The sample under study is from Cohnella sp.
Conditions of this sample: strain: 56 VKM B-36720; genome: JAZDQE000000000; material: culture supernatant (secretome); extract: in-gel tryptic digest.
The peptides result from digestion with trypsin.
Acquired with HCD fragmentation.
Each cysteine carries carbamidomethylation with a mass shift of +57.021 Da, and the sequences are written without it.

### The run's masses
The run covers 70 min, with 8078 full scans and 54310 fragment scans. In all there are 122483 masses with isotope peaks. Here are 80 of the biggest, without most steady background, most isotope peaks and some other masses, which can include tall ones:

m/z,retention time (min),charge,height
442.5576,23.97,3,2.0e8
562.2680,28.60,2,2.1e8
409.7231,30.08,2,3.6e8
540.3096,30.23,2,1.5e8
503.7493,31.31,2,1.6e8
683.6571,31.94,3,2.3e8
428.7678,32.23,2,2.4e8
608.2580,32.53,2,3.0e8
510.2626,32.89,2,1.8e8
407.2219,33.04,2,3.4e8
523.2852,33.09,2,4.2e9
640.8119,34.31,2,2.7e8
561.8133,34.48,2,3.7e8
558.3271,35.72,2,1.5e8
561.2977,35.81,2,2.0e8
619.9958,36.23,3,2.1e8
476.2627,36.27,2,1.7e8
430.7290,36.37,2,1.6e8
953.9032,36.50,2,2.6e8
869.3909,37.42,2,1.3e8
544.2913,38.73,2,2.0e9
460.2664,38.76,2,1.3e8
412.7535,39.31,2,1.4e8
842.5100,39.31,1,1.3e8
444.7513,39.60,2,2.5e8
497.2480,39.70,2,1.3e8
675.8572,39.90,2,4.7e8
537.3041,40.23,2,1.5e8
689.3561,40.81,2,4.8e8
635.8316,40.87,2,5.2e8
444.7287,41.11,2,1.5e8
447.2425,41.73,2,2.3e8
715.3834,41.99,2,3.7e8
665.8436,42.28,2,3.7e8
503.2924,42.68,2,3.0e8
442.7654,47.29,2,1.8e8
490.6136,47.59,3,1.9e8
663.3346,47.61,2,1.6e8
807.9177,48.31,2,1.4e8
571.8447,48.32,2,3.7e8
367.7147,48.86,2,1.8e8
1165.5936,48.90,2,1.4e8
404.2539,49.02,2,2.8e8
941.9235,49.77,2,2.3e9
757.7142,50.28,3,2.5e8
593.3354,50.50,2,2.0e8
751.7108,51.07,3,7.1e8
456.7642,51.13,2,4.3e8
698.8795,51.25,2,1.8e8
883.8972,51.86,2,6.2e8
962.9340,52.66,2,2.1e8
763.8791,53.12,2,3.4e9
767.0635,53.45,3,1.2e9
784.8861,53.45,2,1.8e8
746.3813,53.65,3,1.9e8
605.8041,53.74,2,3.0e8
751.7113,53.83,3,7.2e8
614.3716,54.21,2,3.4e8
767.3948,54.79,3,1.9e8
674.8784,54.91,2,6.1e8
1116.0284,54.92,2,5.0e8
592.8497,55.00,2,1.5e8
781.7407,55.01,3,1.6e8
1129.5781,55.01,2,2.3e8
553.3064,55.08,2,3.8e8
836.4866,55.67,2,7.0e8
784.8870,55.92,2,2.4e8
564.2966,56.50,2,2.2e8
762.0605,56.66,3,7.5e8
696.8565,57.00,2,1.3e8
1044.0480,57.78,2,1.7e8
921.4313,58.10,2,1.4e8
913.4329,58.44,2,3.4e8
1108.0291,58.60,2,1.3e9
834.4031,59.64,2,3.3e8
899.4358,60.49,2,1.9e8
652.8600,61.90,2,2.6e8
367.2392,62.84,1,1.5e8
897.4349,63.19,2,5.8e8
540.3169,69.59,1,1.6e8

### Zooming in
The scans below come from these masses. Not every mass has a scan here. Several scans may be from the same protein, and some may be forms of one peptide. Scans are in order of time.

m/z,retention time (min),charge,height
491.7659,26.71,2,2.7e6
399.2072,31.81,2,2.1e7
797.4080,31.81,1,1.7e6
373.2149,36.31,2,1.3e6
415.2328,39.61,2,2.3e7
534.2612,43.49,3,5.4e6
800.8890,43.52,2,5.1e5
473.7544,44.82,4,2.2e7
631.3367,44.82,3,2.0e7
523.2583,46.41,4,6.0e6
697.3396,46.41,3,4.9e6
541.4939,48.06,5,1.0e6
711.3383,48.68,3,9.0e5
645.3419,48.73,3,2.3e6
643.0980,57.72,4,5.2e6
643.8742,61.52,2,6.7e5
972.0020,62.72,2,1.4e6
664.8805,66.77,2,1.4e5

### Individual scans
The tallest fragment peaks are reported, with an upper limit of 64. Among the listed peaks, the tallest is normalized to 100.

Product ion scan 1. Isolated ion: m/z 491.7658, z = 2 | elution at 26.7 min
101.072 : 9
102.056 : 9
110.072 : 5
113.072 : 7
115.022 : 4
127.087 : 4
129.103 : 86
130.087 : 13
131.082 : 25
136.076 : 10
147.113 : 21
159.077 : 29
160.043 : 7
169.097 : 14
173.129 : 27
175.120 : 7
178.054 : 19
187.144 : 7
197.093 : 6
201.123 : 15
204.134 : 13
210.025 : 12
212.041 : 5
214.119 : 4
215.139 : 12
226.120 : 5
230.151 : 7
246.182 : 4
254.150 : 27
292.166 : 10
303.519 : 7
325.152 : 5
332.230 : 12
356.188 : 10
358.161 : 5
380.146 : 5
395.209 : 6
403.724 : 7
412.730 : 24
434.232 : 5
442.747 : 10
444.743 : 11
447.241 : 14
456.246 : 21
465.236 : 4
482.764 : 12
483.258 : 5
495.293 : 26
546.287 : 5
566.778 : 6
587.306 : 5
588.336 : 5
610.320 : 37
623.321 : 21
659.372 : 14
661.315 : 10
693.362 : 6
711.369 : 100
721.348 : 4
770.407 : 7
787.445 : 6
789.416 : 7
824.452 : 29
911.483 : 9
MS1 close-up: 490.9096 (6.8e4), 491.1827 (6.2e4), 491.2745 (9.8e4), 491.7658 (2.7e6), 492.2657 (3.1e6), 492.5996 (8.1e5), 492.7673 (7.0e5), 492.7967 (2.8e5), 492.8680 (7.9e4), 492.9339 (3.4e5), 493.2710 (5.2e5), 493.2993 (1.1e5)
Interpretation: ASLTDYKGK, 0.99
Protein: Peroxiredoxin (KB449_19470, A0ABT6TJY9, Cohnella hashimotonis)
Labelled peaks: 147.113 y1, 204.134 y2, 332.230 y3, 495.293 y4, 610.320 y5, 711.369 y6, 356.188 y6 2+, 824.452 y7, 412.730 y7 2+, 911.483 y8, 456.246 y8 2+, 159.077 b2, 129.103 y1-H2O, 130.087 y1-NH3, 693.362 y6-H2O, 403.724 y7-H2O 2+, 447.241 y8-H2O 2+, 254.150 b3-H2O, 131.082 a2, 482.764 parent-H2O 2+, 173.129 internal-SL-CO, 187.144 internal-LT-CO, 201.123 internal-SL, 215.139 internal-LT, 292.166 internal-YK, 380.146 internal-TDY, 136.076 Y immonium

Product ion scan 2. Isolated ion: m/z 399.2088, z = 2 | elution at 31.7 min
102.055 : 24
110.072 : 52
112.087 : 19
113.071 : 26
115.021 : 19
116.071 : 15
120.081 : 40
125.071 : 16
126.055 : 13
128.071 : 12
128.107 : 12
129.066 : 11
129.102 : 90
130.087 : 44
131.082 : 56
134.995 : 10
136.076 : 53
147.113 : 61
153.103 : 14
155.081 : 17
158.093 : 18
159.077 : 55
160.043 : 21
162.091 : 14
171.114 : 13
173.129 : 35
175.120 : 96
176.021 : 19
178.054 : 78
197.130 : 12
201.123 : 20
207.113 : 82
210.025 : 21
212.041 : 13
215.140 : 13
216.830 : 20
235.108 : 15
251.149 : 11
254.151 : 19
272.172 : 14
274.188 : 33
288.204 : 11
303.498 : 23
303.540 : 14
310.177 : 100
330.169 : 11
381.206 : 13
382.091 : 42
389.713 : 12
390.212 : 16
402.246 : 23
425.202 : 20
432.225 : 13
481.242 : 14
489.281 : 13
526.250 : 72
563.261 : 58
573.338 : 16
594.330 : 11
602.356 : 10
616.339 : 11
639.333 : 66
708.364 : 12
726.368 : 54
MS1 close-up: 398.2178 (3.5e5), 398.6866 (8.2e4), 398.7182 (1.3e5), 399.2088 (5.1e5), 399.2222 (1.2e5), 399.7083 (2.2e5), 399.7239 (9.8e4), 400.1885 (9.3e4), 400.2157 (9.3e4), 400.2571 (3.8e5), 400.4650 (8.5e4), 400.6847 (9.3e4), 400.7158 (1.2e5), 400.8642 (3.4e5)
Against scan 1, this peptide measures about 185.11 Da lighter. Recurring here: scan 1's b2 and y1. Moved by the same mass: scan 1's y4 to 310.177 (y2 here), y5 to 425.202 (y3 here), y6 to 526.250 (y4 here), y7 to 639.333 (y5 here), y8 to 726.368 (y6 here).
Interpretation: ASLTDYK, 0.99
Protein: Peroxiredoxin (KB449_19470, A0ABT6TJY9, Cohnella hashimotonis)
Labelled peaks: 147.113 y1, 310.177 y2, 425.202 y3, 526.250 y4, 639.333 y5, 726.368 y6, 159.077 b2, 129.102 y1-H2O, 130.087 y1-NH3, 708.364 y6-H2O, 254.151 b3-H2O, 131.082 a2, 330.169 internal-LTD, 136.076 Y immonium

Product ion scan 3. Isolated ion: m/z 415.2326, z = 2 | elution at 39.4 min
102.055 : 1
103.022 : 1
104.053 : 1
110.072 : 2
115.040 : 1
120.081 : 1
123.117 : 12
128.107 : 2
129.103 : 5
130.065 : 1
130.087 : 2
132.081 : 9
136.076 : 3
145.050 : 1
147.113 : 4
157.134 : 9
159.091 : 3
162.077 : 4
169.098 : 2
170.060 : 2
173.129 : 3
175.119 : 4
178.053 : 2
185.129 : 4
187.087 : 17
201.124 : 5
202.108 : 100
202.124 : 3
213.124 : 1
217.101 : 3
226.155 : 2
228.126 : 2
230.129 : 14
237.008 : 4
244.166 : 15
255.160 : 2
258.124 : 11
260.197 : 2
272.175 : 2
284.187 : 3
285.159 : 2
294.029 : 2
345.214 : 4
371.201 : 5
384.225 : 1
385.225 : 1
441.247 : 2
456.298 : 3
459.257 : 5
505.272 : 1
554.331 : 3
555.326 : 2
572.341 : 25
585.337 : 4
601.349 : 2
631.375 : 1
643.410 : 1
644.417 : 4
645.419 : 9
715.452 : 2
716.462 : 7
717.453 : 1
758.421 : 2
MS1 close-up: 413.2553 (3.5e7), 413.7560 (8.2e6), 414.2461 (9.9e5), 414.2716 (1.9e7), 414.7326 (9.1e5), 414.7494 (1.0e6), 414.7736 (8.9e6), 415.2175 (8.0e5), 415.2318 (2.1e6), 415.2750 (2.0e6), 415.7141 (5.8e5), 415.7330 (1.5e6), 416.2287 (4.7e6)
Interpretation: AWINTPK, 0.99
Protein: Peroxiredoxin (KB449_19470, A0ABT6TJY9, Cohnella hashimotonis)
Labelled peaks: 147.113 y1, 244.166 y2, 345.214 y3, 459.257 y4, 230.129 y4 2+, 572.341 y5, 758.421 y6, 258.124 b2, 129.103 y1-H2O, 130.087 y1-NH3, 226.155 y2-H2O, 441.247 y4-H2O, 554.331 y5-H2O, 159.091 W immonium

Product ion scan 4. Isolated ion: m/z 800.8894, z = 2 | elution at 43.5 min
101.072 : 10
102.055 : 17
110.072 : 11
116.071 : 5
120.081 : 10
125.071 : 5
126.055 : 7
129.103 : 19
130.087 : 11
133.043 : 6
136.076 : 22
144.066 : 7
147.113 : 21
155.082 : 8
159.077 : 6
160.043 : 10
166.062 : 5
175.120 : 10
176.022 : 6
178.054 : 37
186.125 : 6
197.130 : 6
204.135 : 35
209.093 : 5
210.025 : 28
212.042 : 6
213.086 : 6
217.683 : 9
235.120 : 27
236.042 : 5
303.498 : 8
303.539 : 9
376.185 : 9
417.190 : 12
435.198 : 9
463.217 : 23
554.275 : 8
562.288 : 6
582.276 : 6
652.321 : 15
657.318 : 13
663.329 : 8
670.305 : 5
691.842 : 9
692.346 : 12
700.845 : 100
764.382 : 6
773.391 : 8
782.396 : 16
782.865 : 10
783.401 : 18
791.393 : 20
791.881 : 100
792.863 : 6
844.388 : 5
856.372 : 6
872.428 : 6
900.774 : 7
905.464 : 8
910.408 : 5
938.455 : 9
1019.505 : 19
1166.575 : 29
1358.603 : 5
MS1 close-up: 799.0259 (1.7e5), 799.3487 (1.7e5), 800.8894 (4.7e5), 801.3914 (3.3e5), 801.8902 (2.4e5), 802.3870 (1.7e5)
Interpretation: EAPHFNLETVSGDGK, 0.99
Protein: Peroxiredoxin (KB449_19470, A0ABT6TJY9, Cohnella hashimotonis)
Labelled peaks: 147.113 y1, 204.135 y2, 376.185 y4, 463.217 y5, 562.288 y6, 663.329 y7, 905.464 y9, 1019.505 y10, 1166.575 y11, 652.321 y12 2+, 700.845 y13 2+, 435.198 b4, 582.276 b5, 129.103 y1-H2O, 130.087 y1-NH3, 186.125 y2-H2O, 691.842 y13-H2O 2+, 417.190 b4-H2O, 791.393 b7-H2O, 102.055 a1, 554.275 a5, 791.881 parent-H2O 2+, 235.120 internal-PH, 110.072 H immonium, 120.081 F immonium, 692.346 y13-H2O 2+ isotope

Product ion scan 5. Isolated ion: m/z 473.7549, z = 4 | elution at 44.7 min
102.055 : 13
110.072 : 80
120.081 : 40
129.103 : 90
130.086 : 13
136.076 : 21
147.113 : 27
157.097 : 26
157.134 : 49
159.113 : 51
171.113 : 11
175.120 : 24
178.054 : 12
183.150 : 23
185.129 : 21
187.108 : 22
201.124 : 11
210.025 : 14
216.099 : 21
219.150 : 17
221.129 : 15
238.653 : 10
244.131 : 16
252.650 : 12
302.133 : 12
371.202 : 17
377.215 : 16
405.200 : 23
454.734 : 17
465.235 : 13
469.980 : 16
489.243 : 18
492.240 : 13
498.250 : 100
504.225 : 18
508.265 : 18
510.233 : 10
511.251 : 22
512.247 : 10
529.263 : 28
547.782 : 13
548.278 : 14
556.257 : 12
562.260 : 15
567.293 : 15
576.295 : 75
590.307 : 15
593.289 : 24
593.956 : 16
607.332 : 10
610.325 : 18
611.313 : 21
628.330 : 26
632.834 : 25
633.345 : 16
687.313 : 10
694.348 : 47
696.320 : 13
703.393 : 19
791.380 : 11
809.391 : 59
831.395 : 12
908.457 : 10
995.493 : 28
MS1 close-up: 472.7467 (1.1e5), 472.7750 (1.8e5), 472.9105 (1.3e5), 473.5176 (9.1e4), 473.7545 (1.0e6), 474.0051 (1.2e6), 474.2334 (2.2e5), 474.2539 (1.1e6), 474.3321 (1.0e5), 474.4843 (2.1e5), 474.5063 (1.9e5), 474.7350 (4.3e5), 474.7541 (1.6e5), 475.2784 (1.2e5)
Interpretation: ALNTEVLGVSVDSVHSHK, 0.99
Protein: Peroxiredoxin (KB449_19470, A0ABT6TJY9, Cohnella hashimotonis)
Labelled peaks: 147.113 y1, 371.202 y3, 508.265 y4, 607.332 y5, 809.391 y7, 405.200 y7 2+, 908.457 y8, 454.734 y8 2+, 995.493 y9, 498.250 y9 2+, 547.782 y10 2+, 576.295 y11 2+, 632.834 y12 2+, 185.129 b2, 529.263 b5, 628.330 b6, 129.103 y1-H2O, 130.086 y1-NH3, 590.307 y5-NH3, 791.380 y7-H2O, 489.243 y9-H2O 2+, 567.293 y11-H2O 2+, 511.251 b5-H2O, 610.325 b6-H2O, 157.134 a2, 157.097 internal-GV, 159.113 internal-VS-CO, 171.113 internal-LG, 187.108 internal-VS, 216.099 internal-NT, 244.131 internal-GVS, 302.133 internal-SVD, 102.055 E immonium, 110.072 H immonium

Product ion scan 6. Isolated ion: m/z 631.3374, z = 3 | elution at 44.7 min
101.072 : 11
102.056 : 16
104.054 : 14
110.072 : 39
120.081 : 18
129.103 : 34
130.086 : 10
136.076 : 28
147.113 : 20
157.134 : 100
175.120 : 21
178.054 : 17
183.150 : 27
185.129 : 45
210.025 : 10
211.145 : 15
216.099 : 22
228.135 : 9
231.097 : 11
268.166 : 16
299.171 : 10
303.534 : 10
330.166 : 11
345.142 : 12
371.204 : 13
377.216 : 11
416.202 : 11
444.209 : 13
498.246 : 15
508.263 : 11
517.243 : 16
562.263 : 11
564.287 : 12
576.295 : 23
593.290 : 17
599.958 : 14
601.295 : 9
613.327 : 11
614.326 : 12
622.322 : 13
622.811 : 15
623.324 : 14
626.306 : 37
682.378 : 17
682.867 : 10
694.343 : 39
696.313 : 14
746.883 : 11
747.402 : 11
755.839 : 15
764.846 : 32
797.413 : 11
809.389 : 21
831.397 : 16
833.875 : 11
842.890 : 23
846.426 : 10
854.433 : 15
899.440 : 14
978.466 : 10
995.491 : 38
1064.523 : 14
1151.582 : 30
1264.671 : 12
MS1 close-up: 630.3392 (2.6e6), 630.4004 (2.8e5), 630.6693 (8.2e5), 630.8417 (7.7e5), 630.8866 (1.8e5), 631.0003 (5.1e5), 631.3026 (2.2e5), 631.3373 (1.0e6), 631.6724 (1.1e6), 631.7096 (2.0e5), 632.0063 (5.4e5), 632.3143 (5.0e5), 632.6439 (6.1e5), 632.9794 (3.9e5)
Same neutral mass as scan 5, at another charge and at about the same time. Recurring here: that scan's b2, y1, y3, y4, y7, y9, y9 2+ and y11 2+.
Interpretation: ALNTEVLGVSVDSVHSHK, 0.99
Protein: Peroxiredoxin (KB449_19470, A0ABT6TJY9, Cohnella hashimotonis)
Labelled peaks: 147.113 y1, 371.204 y3, 508.263 y4, 809.389 y7, 995.491 y9, 498.246 y9 2+, 1151.582 y11, 576.295 y11 2+, 1264.671 y12, 682.378 y13 2+, 746.883 y14 2+, 797.413 y15 2+, 854.433 y16 2+, 185.129 b2, 299.171 b3, 129.103 y1-H2O, 130.086 y1-NH3, 978.466 y9-NH3, 157.134 a2, 330.166 internal-TEV, 345.142 internal-NTE, 444.209 internal-NTEV, 102.056 E immonium, 110.072 H immonium

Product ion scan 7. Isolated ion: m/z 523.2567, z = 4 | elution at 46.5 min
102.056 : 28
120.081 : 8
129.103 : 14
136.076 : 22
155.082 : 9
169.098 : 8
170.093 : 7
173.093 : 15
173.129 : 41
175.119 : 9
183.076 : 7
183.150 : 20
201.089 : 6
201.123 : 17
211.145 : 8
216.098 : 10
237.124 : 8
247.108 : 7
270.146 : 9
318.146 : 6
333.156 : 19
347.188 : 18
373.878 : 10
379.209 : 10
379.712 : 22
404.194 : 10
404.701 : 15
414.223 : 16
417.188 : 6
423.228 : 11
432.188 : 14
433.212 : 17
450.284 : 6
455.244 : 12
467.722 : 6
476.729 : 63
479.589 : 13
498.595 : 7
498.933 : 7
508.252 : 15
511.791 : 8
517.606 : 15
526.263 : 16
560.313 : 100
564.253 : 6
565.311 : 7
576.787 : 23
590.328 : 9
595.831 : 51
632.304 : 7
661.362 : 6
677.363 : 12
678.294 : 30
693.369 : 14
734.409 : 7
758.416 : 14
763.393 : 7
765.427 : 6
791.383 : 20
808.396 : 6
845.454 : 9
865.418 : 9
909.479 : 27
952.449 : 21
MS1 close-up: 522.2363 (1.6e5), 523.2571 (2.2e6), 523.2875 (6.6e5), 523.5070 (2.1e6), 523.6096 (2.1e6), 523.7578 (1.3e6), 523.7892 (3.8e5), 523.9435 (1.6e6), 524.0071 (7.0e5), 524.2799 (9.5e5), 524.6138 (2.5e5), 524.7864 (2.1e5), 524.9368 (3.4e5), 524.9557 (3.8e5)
Relative to scan 4, the neutral mass is about 489.23 Da heavier. Moved by the same mass: that scan's y2 to 693.369 (y6 here), y4 to 865.418 (y8 here), y5 to 952.449 (y9 here).
Interpretation: EAPHFNLETVSGDGKEFGR, 0.99
Protein: Peroxiredoxin (KB449_19470, A0ABT6TJY9, Cohnella hashimotonis)
Labelled peaks: 175.119 y1, 379.209 y3, 508.252 y4, 693.369 y6, 347.188 y6 2+, 808.396 y7, 404.701 y7 2+, 865.418 y8, 433.212 y8 2+, 952.449 y9, 476.729 y9 2+, 526.263 y10 2+, 576.787 y11 2+, 201.089 b2, 467.722 y9-H2O 2+, 632.304 y12-H2O 2+, 183.076 b2-H2O, 417.188 b4-H2O, 564.253 b5-H2O, 678.294 b6-H2O, 791.383 b7-H2O, 102.056 a1, 173.093 a2, 270.146 a3, 120.081 F immonium
Probably co-isolated: LSSPATLNSR [z=2] - 201.123 b2, 590.328 y5, 661.362 y6, 758.416 y7, 845.454 y8

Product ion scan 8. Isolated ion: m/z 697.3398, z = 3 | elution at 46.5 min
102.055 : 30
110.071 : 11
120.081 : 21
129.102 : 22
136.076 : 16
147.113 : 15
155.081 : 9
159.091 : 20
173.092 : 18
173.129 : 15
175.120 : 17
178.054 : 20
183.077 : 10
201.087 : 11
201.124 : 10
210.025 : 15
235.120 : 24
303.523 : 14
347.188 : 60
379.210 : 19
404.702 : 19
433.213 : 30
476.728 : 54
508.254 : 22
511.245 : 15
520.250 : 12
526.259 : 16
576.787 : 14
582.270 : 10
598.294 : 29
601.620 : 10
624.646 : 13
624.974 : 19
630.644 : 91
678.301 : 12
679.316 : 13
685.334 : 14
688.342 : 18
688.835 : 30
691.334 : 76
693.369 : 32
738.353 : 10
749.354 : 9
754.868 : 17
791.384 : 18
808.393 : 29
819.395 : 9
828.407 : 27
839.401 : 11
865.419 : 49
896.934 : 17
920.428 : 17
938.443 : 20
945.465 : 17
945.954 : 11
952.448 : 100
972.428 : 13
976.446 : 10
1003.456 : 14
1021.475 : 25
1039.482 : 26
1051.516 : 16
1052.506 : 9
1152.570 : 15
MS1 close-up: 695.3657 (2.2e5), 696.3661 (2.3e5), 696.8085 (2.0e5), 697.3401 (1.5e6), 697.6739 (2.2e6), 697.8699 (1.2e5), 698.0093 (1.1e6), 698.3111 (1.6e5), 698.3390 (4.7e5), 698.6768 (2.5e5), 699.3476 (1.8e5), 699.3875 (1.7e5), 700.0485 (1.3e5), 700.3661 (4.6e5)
Same neutral mass as scan 7, at another charge and at about the same time. Recurring here: scan 7's y7, y7 2+, y8, y8 2+, y9, y9 2+, y10 2+ and y11 2+.
Interpretation: EAPHFNLETVSGDGKEFGR, 0.99
Protein: Peroxiredoxin (KB449_19470, A0ABT6TJY9, Cohnella hashimotonis)
Labelled peaks: 175.120 y1, 379.210 y3, 508.254 y4, 693.369 y6, 347.188 y6 2+, 808.393 y7, 404.702 y7 2+, 865.419 y8, 433.213 y8 2+, 952.448 y9, 476.728 y9 2+, 1051.516 y10, 526.259 y10 2+, 1152.570 y11, 576.787 y11 2+, 754.868 y14 2+, 828.407 y15 2+, 896.934 y16 2+, 598.294 y16 3+, 945.465 y17 2+, 630.644 y17 3+, 201.087 b2, 582.270 b5, 938.443 b8, 1039.482 b9, 520.250 b9 2+, 688.835 y13-H2O 2+, 819.395 y15-H2O 2+, 183.077 b2-H2O, 678.301 b6-H2O, 791.384 b7-H2O, 920.428 b8-H2O, 1021.475 b9-H2O, 511.245 b9-H2O 2+, 102.055 a1, 173.092 a2, 691.334 parent-H2O 3+, 173.129 internal-TV-CO, 201.124 internal-TV, 235.120 internal-PH, 738.353 internal-PHFNLE, 110.071 H immonium, 120.081 F immonium

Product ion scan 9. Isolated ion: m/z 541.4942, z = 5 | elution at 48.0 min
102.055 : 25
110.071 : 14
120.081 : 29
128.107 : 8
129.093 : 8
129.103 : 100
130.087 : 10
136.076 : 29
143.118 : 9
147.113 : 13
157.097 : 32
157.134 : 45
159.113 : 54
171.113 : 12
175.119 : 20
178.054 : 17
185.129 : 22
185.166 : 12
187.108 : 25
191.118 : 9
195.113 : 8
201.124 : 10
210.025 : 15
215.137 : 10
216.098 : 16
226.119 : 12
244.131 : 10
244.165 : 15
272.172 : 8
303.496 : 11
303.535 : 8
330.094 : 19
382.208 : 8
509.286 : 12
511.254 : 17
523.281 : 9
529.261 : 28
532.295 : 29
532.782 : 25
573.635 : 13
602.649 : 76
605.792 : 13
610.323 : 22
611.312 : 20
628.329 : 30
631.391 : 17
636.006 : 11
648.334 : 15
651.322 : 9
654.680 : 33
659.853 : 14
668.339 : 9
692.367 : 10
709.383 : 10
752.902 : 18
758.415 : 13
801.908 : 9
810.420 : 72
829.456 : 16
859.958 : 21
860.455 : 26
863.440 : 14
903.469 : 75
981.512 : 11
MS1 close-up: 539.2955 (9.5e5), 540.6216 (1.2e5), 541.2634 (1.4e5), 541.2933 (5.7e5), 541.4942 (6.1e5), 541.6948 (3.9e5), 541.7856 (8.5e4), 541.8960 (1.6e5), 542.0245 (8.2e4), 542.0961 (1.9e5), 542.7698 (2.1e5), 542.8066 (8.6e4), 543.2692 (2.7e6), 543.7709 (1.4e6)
Interpretation: ALNTEVLGVSVDSVHSHKAWINTPK picked at isotope +1, 0.99
Protein: Peroxiredoxin (KB449_19470, A0ABT6TJY9, Cohnella hashimotonis)
Labelled peaks: 147.113 y1, 244.165 y2, 758.415 y6, 829.456 y7, 659.853 y11 2+, 709.383 y12 2+, 752.902 y13 2+, 810.420 y14 2+, 859.958 y15 2+, 573.635 y15 3+, 903.469 y16 2+, 602.649 y16 3+, 981.512 y18 2+, 654.680 y18 3+, 692.367 y19 3+, 185.129 b2, 529.261 b5, 628.329 b6, 129.103 y1-H2O, 130.087 y1-NH3, 801.908 y14-NH3 2+, 382.208 b4-H2O, 511.254 b5-H2O, 610.323 b6-H2O, 611.312 b6-NH3, 157.134 a2, 143.118 internal-LG-CO, 157.097 internal-GV, 159.113 internal-VS-CO, 171.113 internal-LG, 187.108 internal-VS, 216.098 internal-NT, 102.055 E immonium, 110.071 H immonium, 860.455 y15 2+ isotope

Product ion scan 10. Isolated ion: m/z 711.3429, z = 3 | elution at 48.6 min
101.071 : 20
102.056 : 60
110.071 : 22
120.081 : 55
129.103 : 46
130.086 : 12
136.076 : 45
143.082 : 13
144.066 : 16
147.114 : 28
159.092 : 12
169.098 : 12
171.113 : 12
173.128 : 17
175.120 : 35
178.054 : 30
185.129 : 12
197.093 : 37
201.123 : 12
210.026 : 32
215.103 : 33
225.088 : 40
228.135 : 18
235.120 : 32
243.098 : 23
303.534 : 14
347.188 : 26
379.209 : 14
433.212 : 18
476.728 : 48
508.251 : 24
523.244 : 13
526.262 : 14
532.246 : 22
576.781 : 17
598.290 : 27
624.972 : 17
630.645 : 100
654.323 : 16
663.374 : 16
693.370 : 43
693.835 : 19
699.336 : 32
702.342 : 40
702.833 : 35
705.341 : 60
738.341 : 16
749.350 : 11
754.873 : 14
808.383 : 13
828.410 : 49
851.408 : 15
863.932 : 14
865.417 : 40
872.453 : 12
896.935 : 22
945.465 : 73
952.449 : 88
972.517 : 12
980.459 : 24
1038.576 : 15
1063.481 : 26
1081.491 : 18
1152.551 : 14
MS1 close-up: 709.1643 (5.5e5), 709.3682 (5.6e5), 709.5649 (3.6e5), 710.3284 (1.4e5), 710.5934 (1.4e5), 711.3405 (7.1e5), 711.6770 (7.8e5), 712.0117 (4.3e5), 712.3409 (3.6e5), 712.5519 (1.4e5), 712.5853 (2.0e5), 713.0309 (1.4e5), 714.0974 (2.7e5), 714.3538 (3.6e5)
Interpretation: [Acetyl]-EAPHFNLETVSGDGKEFGR, 0.35
Protein: Peroxiredoxin (KB449_19470, A0ABT6TJY9, Cohnella hashimotonis), if the peptide is right
Labelled peaks: 175.120 y1, 379.209 y3, 508.251 y4, 693.370 y6, 347.188 y6 2+, 808.383 y7, 865.417 y8, 433.212 y8 2+, 952.449 y9, 476.728 y9 2+, 526.262 y10 2+, 1152.551 y11, 576.781 y11 2+, 754.873 y14 2+, 828.410 y15 2+, 896.935 y16 2+, 598.290 y16 3+, 945.465 y17 2+, 630.645 y17 3+, 654.323 y18 3+, 243.098 b2, 851.408 b7, 980.459 b8, 1081.491 b9, 225.088 b2-H2O, 1063.481 b9-H2O, 532.246 b9-H2O 2+, 144.066 a1, 215.103 a2, 705.341 parent-H2O 3+, 169.098 internal-AP, 173.128 internal-TV-CO, 201.123 internal-TV, 228.135 internal-NL, 235.120 internal-PH, 102.056 E immonium, 110.071 H immonium, 120.081 F immonium

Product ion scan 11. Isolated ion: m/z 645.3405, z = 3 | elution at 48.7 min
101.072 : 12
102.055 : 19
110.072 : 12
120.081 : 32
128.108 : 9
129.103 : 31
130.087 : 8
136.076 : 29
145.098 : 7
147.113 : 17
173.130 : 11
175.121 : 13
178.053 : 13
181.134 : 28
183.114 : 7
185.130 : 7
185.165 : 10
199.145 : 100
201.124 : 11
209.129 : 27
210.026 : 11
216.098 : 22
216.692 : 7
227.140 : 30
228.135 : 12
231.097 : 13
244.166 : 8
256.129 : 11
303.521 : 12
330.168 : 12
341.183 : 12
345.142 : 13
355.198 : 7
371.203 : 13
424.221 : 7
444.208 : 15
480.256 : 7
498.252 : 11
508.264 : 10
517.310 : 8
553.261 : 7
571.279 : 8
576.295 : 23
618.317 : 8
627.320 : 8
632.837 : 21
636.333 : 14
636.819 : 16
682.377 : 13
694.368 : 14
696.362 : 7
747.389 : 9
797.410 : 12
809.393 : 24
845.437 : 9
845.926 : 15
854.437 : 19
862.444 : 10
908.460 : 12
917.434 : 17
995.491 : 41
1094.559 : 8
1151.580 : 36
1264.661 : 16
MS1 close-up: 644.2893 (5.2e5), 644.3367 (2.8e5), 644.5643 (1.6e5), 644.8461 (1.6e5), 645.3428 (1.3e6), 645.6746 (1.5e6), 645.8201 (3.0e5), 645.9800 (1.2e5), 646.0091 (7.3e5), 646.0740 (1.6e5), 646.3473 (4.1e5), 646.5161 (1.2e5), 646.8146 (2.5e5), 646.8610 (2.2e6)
Against scan 5, this peptide measures about 42.01 Da heavier. The peaks in common include scan 5's y3, y4, y7, y8, y9, y9 2+, y11 2+ and y12 2+. Moved by the same mass: that scan's b2 to 227.140, b5 to 571.279.
Interpretation: [Acetyl]-ALNTEVLGVSVDSVHSHK, 0.75
Protein: Peroxiredoxin (KB449_19470, A0ABT6TJY9, Cohnella hashimotonis), if the peptide is right
Labelled peaks: 147.113 y1, 371.203 y3, 508.264 y4, 694.368 y6, 809.393 y7, 908.460 y8, 995.491 y9, 498.252 y9 2+, 1094.559 y10, 1151.580 y11, 576.295 y11 2+, 1264.661 y12, 632.837 y12 2+, 682.377 y13 2+, 797.410 y15 2+, 854.437 y16 2+, 227.140 b2, 341.183 b3, 571.279 b5, 129.103 y1-H2O, 130.087 y1-NH3, 845.437 y16-H2O 2+, 845.926 y16-NH3 2+, 209.129 b2-H2O, 424.221 b4-H2O, 553.261 b5-H2O, 199.145 a2, 216.098 internal-NT, 228.135 internal-LN, 231.097 internal-TE, 330.168 internal-TEV, 345.142 internal-NTE, 444.208 internal-NTEV, 102.055 E immonium, 110.072 H immonium

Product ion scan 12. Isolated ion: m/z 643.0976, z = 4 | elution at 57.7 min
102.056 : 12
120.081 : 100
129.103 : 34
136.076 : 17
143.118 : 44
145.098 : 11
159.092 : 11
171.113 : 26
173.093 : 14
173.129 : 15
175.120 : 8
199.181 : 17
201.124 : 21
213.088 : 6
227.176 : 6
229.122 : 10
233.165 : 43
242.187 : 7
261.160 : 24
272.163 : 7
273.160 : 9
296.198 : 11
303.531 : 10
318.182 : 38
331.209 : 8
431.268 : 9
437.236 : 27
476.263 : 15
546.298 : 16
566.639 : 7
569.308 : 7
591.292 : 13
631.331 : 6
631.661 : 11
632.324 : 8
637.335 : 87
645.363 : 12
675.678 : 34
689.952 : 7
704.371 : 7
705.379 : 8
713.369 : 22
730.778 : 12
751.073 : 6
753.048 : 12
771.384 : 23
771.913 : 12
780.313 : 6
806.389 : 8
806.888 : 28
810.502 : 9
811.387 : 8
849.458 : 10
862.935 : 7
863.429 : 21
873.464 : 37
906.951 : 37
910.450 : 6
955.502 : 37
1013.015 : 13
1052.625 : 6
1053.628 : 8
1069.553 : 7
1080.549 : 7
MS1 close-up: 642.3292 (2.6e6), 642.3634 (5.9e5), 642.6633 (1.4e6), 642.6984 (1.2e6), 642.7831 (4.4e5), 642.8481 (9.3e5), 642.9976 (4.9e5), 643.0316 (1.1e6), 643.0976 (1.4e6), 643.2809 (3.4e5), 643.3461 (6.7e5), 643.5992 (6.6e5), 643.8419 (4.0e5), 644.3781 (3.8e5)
Interpretation: GLFIIDPDGVLKYQVVNHNDVGR picked at isotope +1, 0.90
Protein: Peroxiredoxin (KB449_19470, A0ABT6TJY9, Cohnella hashimotonis)
Labelled peaks: 175.120 y1, 331.209 y3, 811.387 y7, 910.450 y8, 849.458 y15 2+, 566.639 y15 3+, 955.502 y17 2+, 637.335 y17 3+, 1013.015 y18 2+, 675.678 y18 3+, 1069.553 y19 2+, 713.369 y19 3+, 751.073 y20 3+, 171.113 b2, 318.182 b3, 431.268 b4, 771.913 b14-NH3 2+, 143.118 a2, 199.181 internal-II-CO, 213.088 internal-DP, 227.176 internal-II, 233.165 internal-LF-CO, 242.187 internal-LK, 261.160 internal-LF, 120.081 F immonium, 136.076 Y immonium

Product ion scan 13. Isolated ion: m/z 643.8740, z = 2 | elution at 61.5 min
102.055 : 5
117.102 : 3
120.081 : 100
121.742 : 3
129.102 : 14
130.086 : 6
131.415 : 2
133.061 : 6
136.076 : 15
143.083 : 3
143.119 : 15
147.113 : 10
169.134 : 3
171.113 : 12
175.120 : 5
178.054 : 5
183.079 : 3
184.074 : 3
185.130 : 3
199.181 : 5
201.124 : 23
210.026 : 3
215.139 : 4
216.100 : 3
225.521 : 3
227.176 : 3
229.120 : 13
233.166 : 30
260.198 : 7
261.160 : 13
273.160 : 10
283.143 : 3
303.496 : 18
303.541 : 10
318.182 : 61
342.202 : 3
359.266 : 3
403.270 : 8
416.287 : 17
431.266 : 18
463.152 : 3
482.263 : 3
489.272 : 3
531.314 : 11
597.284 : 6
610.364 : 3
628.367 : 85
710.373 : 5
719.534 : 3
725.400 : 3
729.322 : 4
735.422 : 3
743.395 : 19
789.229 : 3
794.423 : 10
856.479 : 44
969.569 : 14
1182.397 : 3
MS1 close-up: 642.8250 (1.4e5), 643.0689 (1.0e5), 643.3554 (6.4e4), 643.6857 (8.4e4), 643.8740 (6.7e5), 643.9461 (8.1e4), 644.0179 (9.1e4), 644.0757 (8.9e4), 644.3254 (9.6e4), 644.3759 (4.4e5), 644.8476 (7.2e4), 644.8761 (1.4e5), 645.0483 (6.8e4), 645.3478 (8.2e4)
Interpretation: GLFIIDPDGVLK, 0.99
Protein: Peroxiredoxin (KB449_19470, A0ABT6TJY9, Cohnella hashimotonis)
Labelled peaks: 147.113 y1, 260.198 y2, 359.266 y3, 416.287 y4, 531.314 y5, 628.367 y6, 743.395 y7, 856.479 y8, 969.569 y9, 171.113 b2, 318.182 b3, 431.266 b4, 129.102 y1-H2O, 130.086 y1-NH3, 143.119 a2, 403.270 a4, 199.181 internal-II-CO, 201.124 internal-ID-CO, 227.176 internal-II, 229.120 internal-ID, 233.166 internal-LF-CO, 261.160 internal-LF, 342.202 internal-IID, 482.263 internal-PDGVL, 489.272 internal-FIID, 120.081 F immonium

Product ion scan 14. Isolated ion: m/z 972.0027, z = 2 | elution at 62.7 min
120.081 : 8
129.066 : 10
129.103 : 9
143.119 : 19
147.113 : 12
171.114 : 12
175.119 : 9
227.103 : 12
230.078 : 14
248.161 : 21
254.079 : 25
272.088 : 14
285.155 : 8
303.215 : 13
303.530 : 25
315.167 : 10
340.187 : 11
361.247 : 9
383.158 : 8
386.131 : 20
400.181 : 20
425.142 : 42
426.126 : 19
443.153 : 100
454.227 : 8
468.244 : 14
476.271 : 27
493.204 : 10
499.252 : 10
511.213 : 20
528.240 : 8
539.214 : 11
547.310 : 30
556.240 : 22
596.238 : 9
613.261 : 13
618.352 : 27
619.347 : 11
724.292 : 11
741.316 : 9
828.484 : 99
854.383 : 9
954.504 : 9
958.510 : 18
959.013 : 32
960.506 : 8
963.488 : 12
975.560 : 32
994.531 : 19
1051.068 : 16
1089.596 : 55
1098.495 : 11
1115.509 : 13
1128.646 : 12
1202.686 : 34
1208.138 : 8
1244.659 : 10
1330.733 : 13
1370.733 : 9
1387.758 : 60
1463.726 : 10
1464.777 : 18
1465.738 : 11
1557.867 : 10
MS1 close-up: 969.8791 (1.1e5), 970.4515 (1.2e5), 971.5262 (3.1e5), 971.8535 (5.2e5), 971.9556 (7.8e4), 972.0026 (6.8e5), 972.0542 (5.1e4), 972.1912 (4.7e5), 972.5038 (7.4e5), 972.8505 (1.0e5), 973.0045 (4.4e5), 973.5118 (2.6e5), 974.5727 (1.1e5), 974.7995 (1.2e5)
Interpretation: [Acetyl]-NDNGLGQLNFPLAADITK, 0.30
Protein: Peroxiredoxin (KB449_19470, A0ABT6TJY9, Cohnella hashimotonis), if the peptide is right
Labelled peaks: 147.113 y1, 248.161 y2, 361.247 y3, 476.271 y4, 547.310 y5, 618.352 y6, 828.484 y8, 975.560 y9, 1089.596 y10, 1202.686 y11, 1330.733 y12, 1387.758 y13, 1557.867 y15, 272.088 b2, 386.131 b3, 443.153 b4, 556.240 b5, 613.261 b6, 741.316 b7, 1115.509 b10, 129.103 y1-H2O, 1370.733 y13-NH3, 254.079 b2-H2O, 425.142 b4-H2O, 426.126 b4-NH3, 539.214 b5-NH3, 596.238 b6-NH3, 724.292 b7-NH3, 1098.495 b10-NH3, 129.066 a1, 528.240 a5, 963.488 parent-NH3 2+, 143.119 internal-GL-CO, 171.114 internal-GL, 230.078 internal-DN, 285.155 internal-NGL, 400.181 internal-DNGL, 468.244 internal-PLAAD, 120.081 F immonium

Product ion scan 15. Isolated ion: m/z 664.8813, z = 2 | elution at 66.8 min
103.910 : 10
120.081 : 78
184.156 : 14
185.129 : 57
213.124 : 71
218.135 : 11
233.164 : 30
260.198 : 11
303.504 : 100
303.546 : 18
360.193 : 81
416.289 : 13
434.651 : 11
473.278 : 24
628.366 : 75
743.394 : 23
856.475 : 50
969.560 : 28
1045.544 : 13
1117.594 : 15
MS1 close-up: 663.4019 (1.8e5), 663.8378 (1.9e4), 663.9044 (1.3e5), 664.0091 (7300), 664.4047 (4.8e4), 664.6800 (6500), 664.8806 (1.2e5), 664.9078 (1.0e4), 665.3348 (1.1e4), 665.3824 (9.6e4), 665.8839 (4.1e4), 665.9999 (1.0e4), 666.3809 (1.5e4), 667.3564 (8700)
Compared with scan 13, this peptide measures about 42.01 Da heavier. The peaks in common include scan 13's y2, y4, y6, y7, y8 and y9. Moved by the same mass: that scan's b2 to 213.124, b3 to 360.193, b4 to 473.278.
Interpretation: [Acetyl]-GLFIIDPDGVLK, 0.85
Protein: Peroxiredoxin (KB449_19470, A0ABT6TJY9, Cohnella hashimotonis)
Labelled peaks: 260.198 y2, 416.289 y4, 628.366 y6, 743.394 y7, 856.475 y8, 969.560 y9, 213.124 b2, 360.193 b3, 473.278 b4, 185.129 a2, 120.081 F immonium

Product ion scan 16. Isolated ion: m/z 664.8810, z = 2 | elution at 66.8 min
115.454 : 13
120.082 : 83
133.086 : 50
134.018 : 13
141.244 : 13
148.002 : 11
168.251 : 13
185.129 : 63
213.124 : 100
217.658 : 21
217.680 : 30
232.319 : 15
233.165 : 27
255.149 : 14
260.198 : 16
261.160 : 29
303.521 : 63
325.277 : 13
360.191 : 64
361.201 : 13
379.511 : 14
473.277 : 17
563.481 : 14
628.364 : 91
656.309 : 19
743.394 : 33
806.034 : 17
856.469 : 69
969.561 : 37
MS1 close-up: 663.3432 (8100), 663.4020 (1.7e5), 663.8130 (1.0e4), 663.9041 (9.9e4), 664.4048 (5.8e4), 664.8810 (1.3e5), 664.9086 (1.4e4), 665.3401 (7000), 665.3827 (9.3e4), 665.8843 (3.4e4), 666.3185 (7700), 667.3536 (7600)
Same precursor as scan 15 and at about the same time. The peaks in common include scan 15's b2, b3, b4, y2, y6, y7, y8 and y9.
Interpretation: [Acetyl]-GLFIIDPDGVLK, 0.85
Protein: Peroxiredoxin (KB449_19470, A0ABT6TJY9, Cohnella hashimotonis)
Labelled peaks: 260.198 y2, 628.364 y6, 743.394 y7, 856.469 y8, 969.561 y9, 213.124 b2, 360.191 b3, 473.277 b4, 185.129 a2, 233.165 internal-LF-CO, 261.160 internal-LF, 120.082 F immonium

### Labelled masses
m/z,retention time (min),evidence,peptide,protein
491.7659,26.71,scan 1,ASLTDYKGK,Peroxiredoxin (A0ABT6TJY9)
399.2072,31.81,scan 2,ASLTDYK,Peroxiredoxin (A0ABT6TJY9)
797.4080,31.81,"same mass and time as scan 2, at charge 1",ASLTDYK,Peroxiredoxin (A0ABT6TJY9)
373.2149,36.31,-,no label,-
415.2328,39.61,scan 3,AWINTPK,Peroxiredoxin (A0ABT6TJY9)
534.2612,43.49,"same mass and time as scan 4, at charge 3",EAPHFNLETVSGDGK,Peroxiredoxin (A0ABT6TJY9)
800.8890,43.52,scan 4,EAPHFNLETVSGDGK,Peroxiredoxin (A0ABT6TJY9)
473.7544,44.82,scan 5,ALNTEVLGVSVDSVHSHK,Peroxiredoxin (A0ABT6TJY9)
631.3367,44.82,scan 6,ALNTEVLGVSVDSVHSHK,Peroxiredoxin (A0ABT6TJY9)
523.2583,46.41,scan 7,EAPHFNLETVSGDGKEFGR,Peroxiredoxin (A0ABT6TJY9)
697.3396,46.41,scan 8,EAPHFNLETVSGDGKEFGR,Peroxiredoxin (A0ABT6TJY9)
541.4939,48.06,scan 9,ALNTEVLGVSVDSVHSHKAWINTPK picked at isotope +1,Peroxiredoxin (A0ABT6TJY9)
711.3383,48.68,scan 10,[Acetyl]-EAPHFNLETVSGDGKEFGR (only a guess),"Peroxiredoxin (A0ABT6TJY9), if the peptide is right"
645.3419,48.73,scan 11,[Acetyl]-ALNTEVLGVSVDSVHSHK (uncertain),"Peroxiredoxin (A0ABT6TJY9), if the peptide is right"
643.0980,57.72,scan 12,GLFIIDPDGVLKYQVVNHNDVGR picked at isotope +1,Peroxiredoxin (A0ABT6TJY9)
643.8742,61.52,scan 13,GLFIIDPDGVLK,Peroxiredoxin (A0ABT6TJY9)
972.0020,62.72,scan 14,[Acetyl]-NDNGLGQLNFPLAADITK (only a guess),"Peroxiredoxin (A0ABT6TJY9), if the peptide is right"
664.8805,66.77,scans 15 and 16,[Acetyl]-GLFIIDPDGVLK,Peroxiredoxin (A0ABT6TJY9)

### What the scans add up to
- Scans 1, 2, 3, 4, 5, 6, 7, 8, 9, 12, 13, 15 and 16: 9 peptides of Peroxiredoxin (KB449_19470, A0ABT6TJY9, Cohnella hashimotonis). These scans cover residues 9-36, 67-91 and 128-150 of its 182 residues. Scans 10, 11 and 14 may belong here too.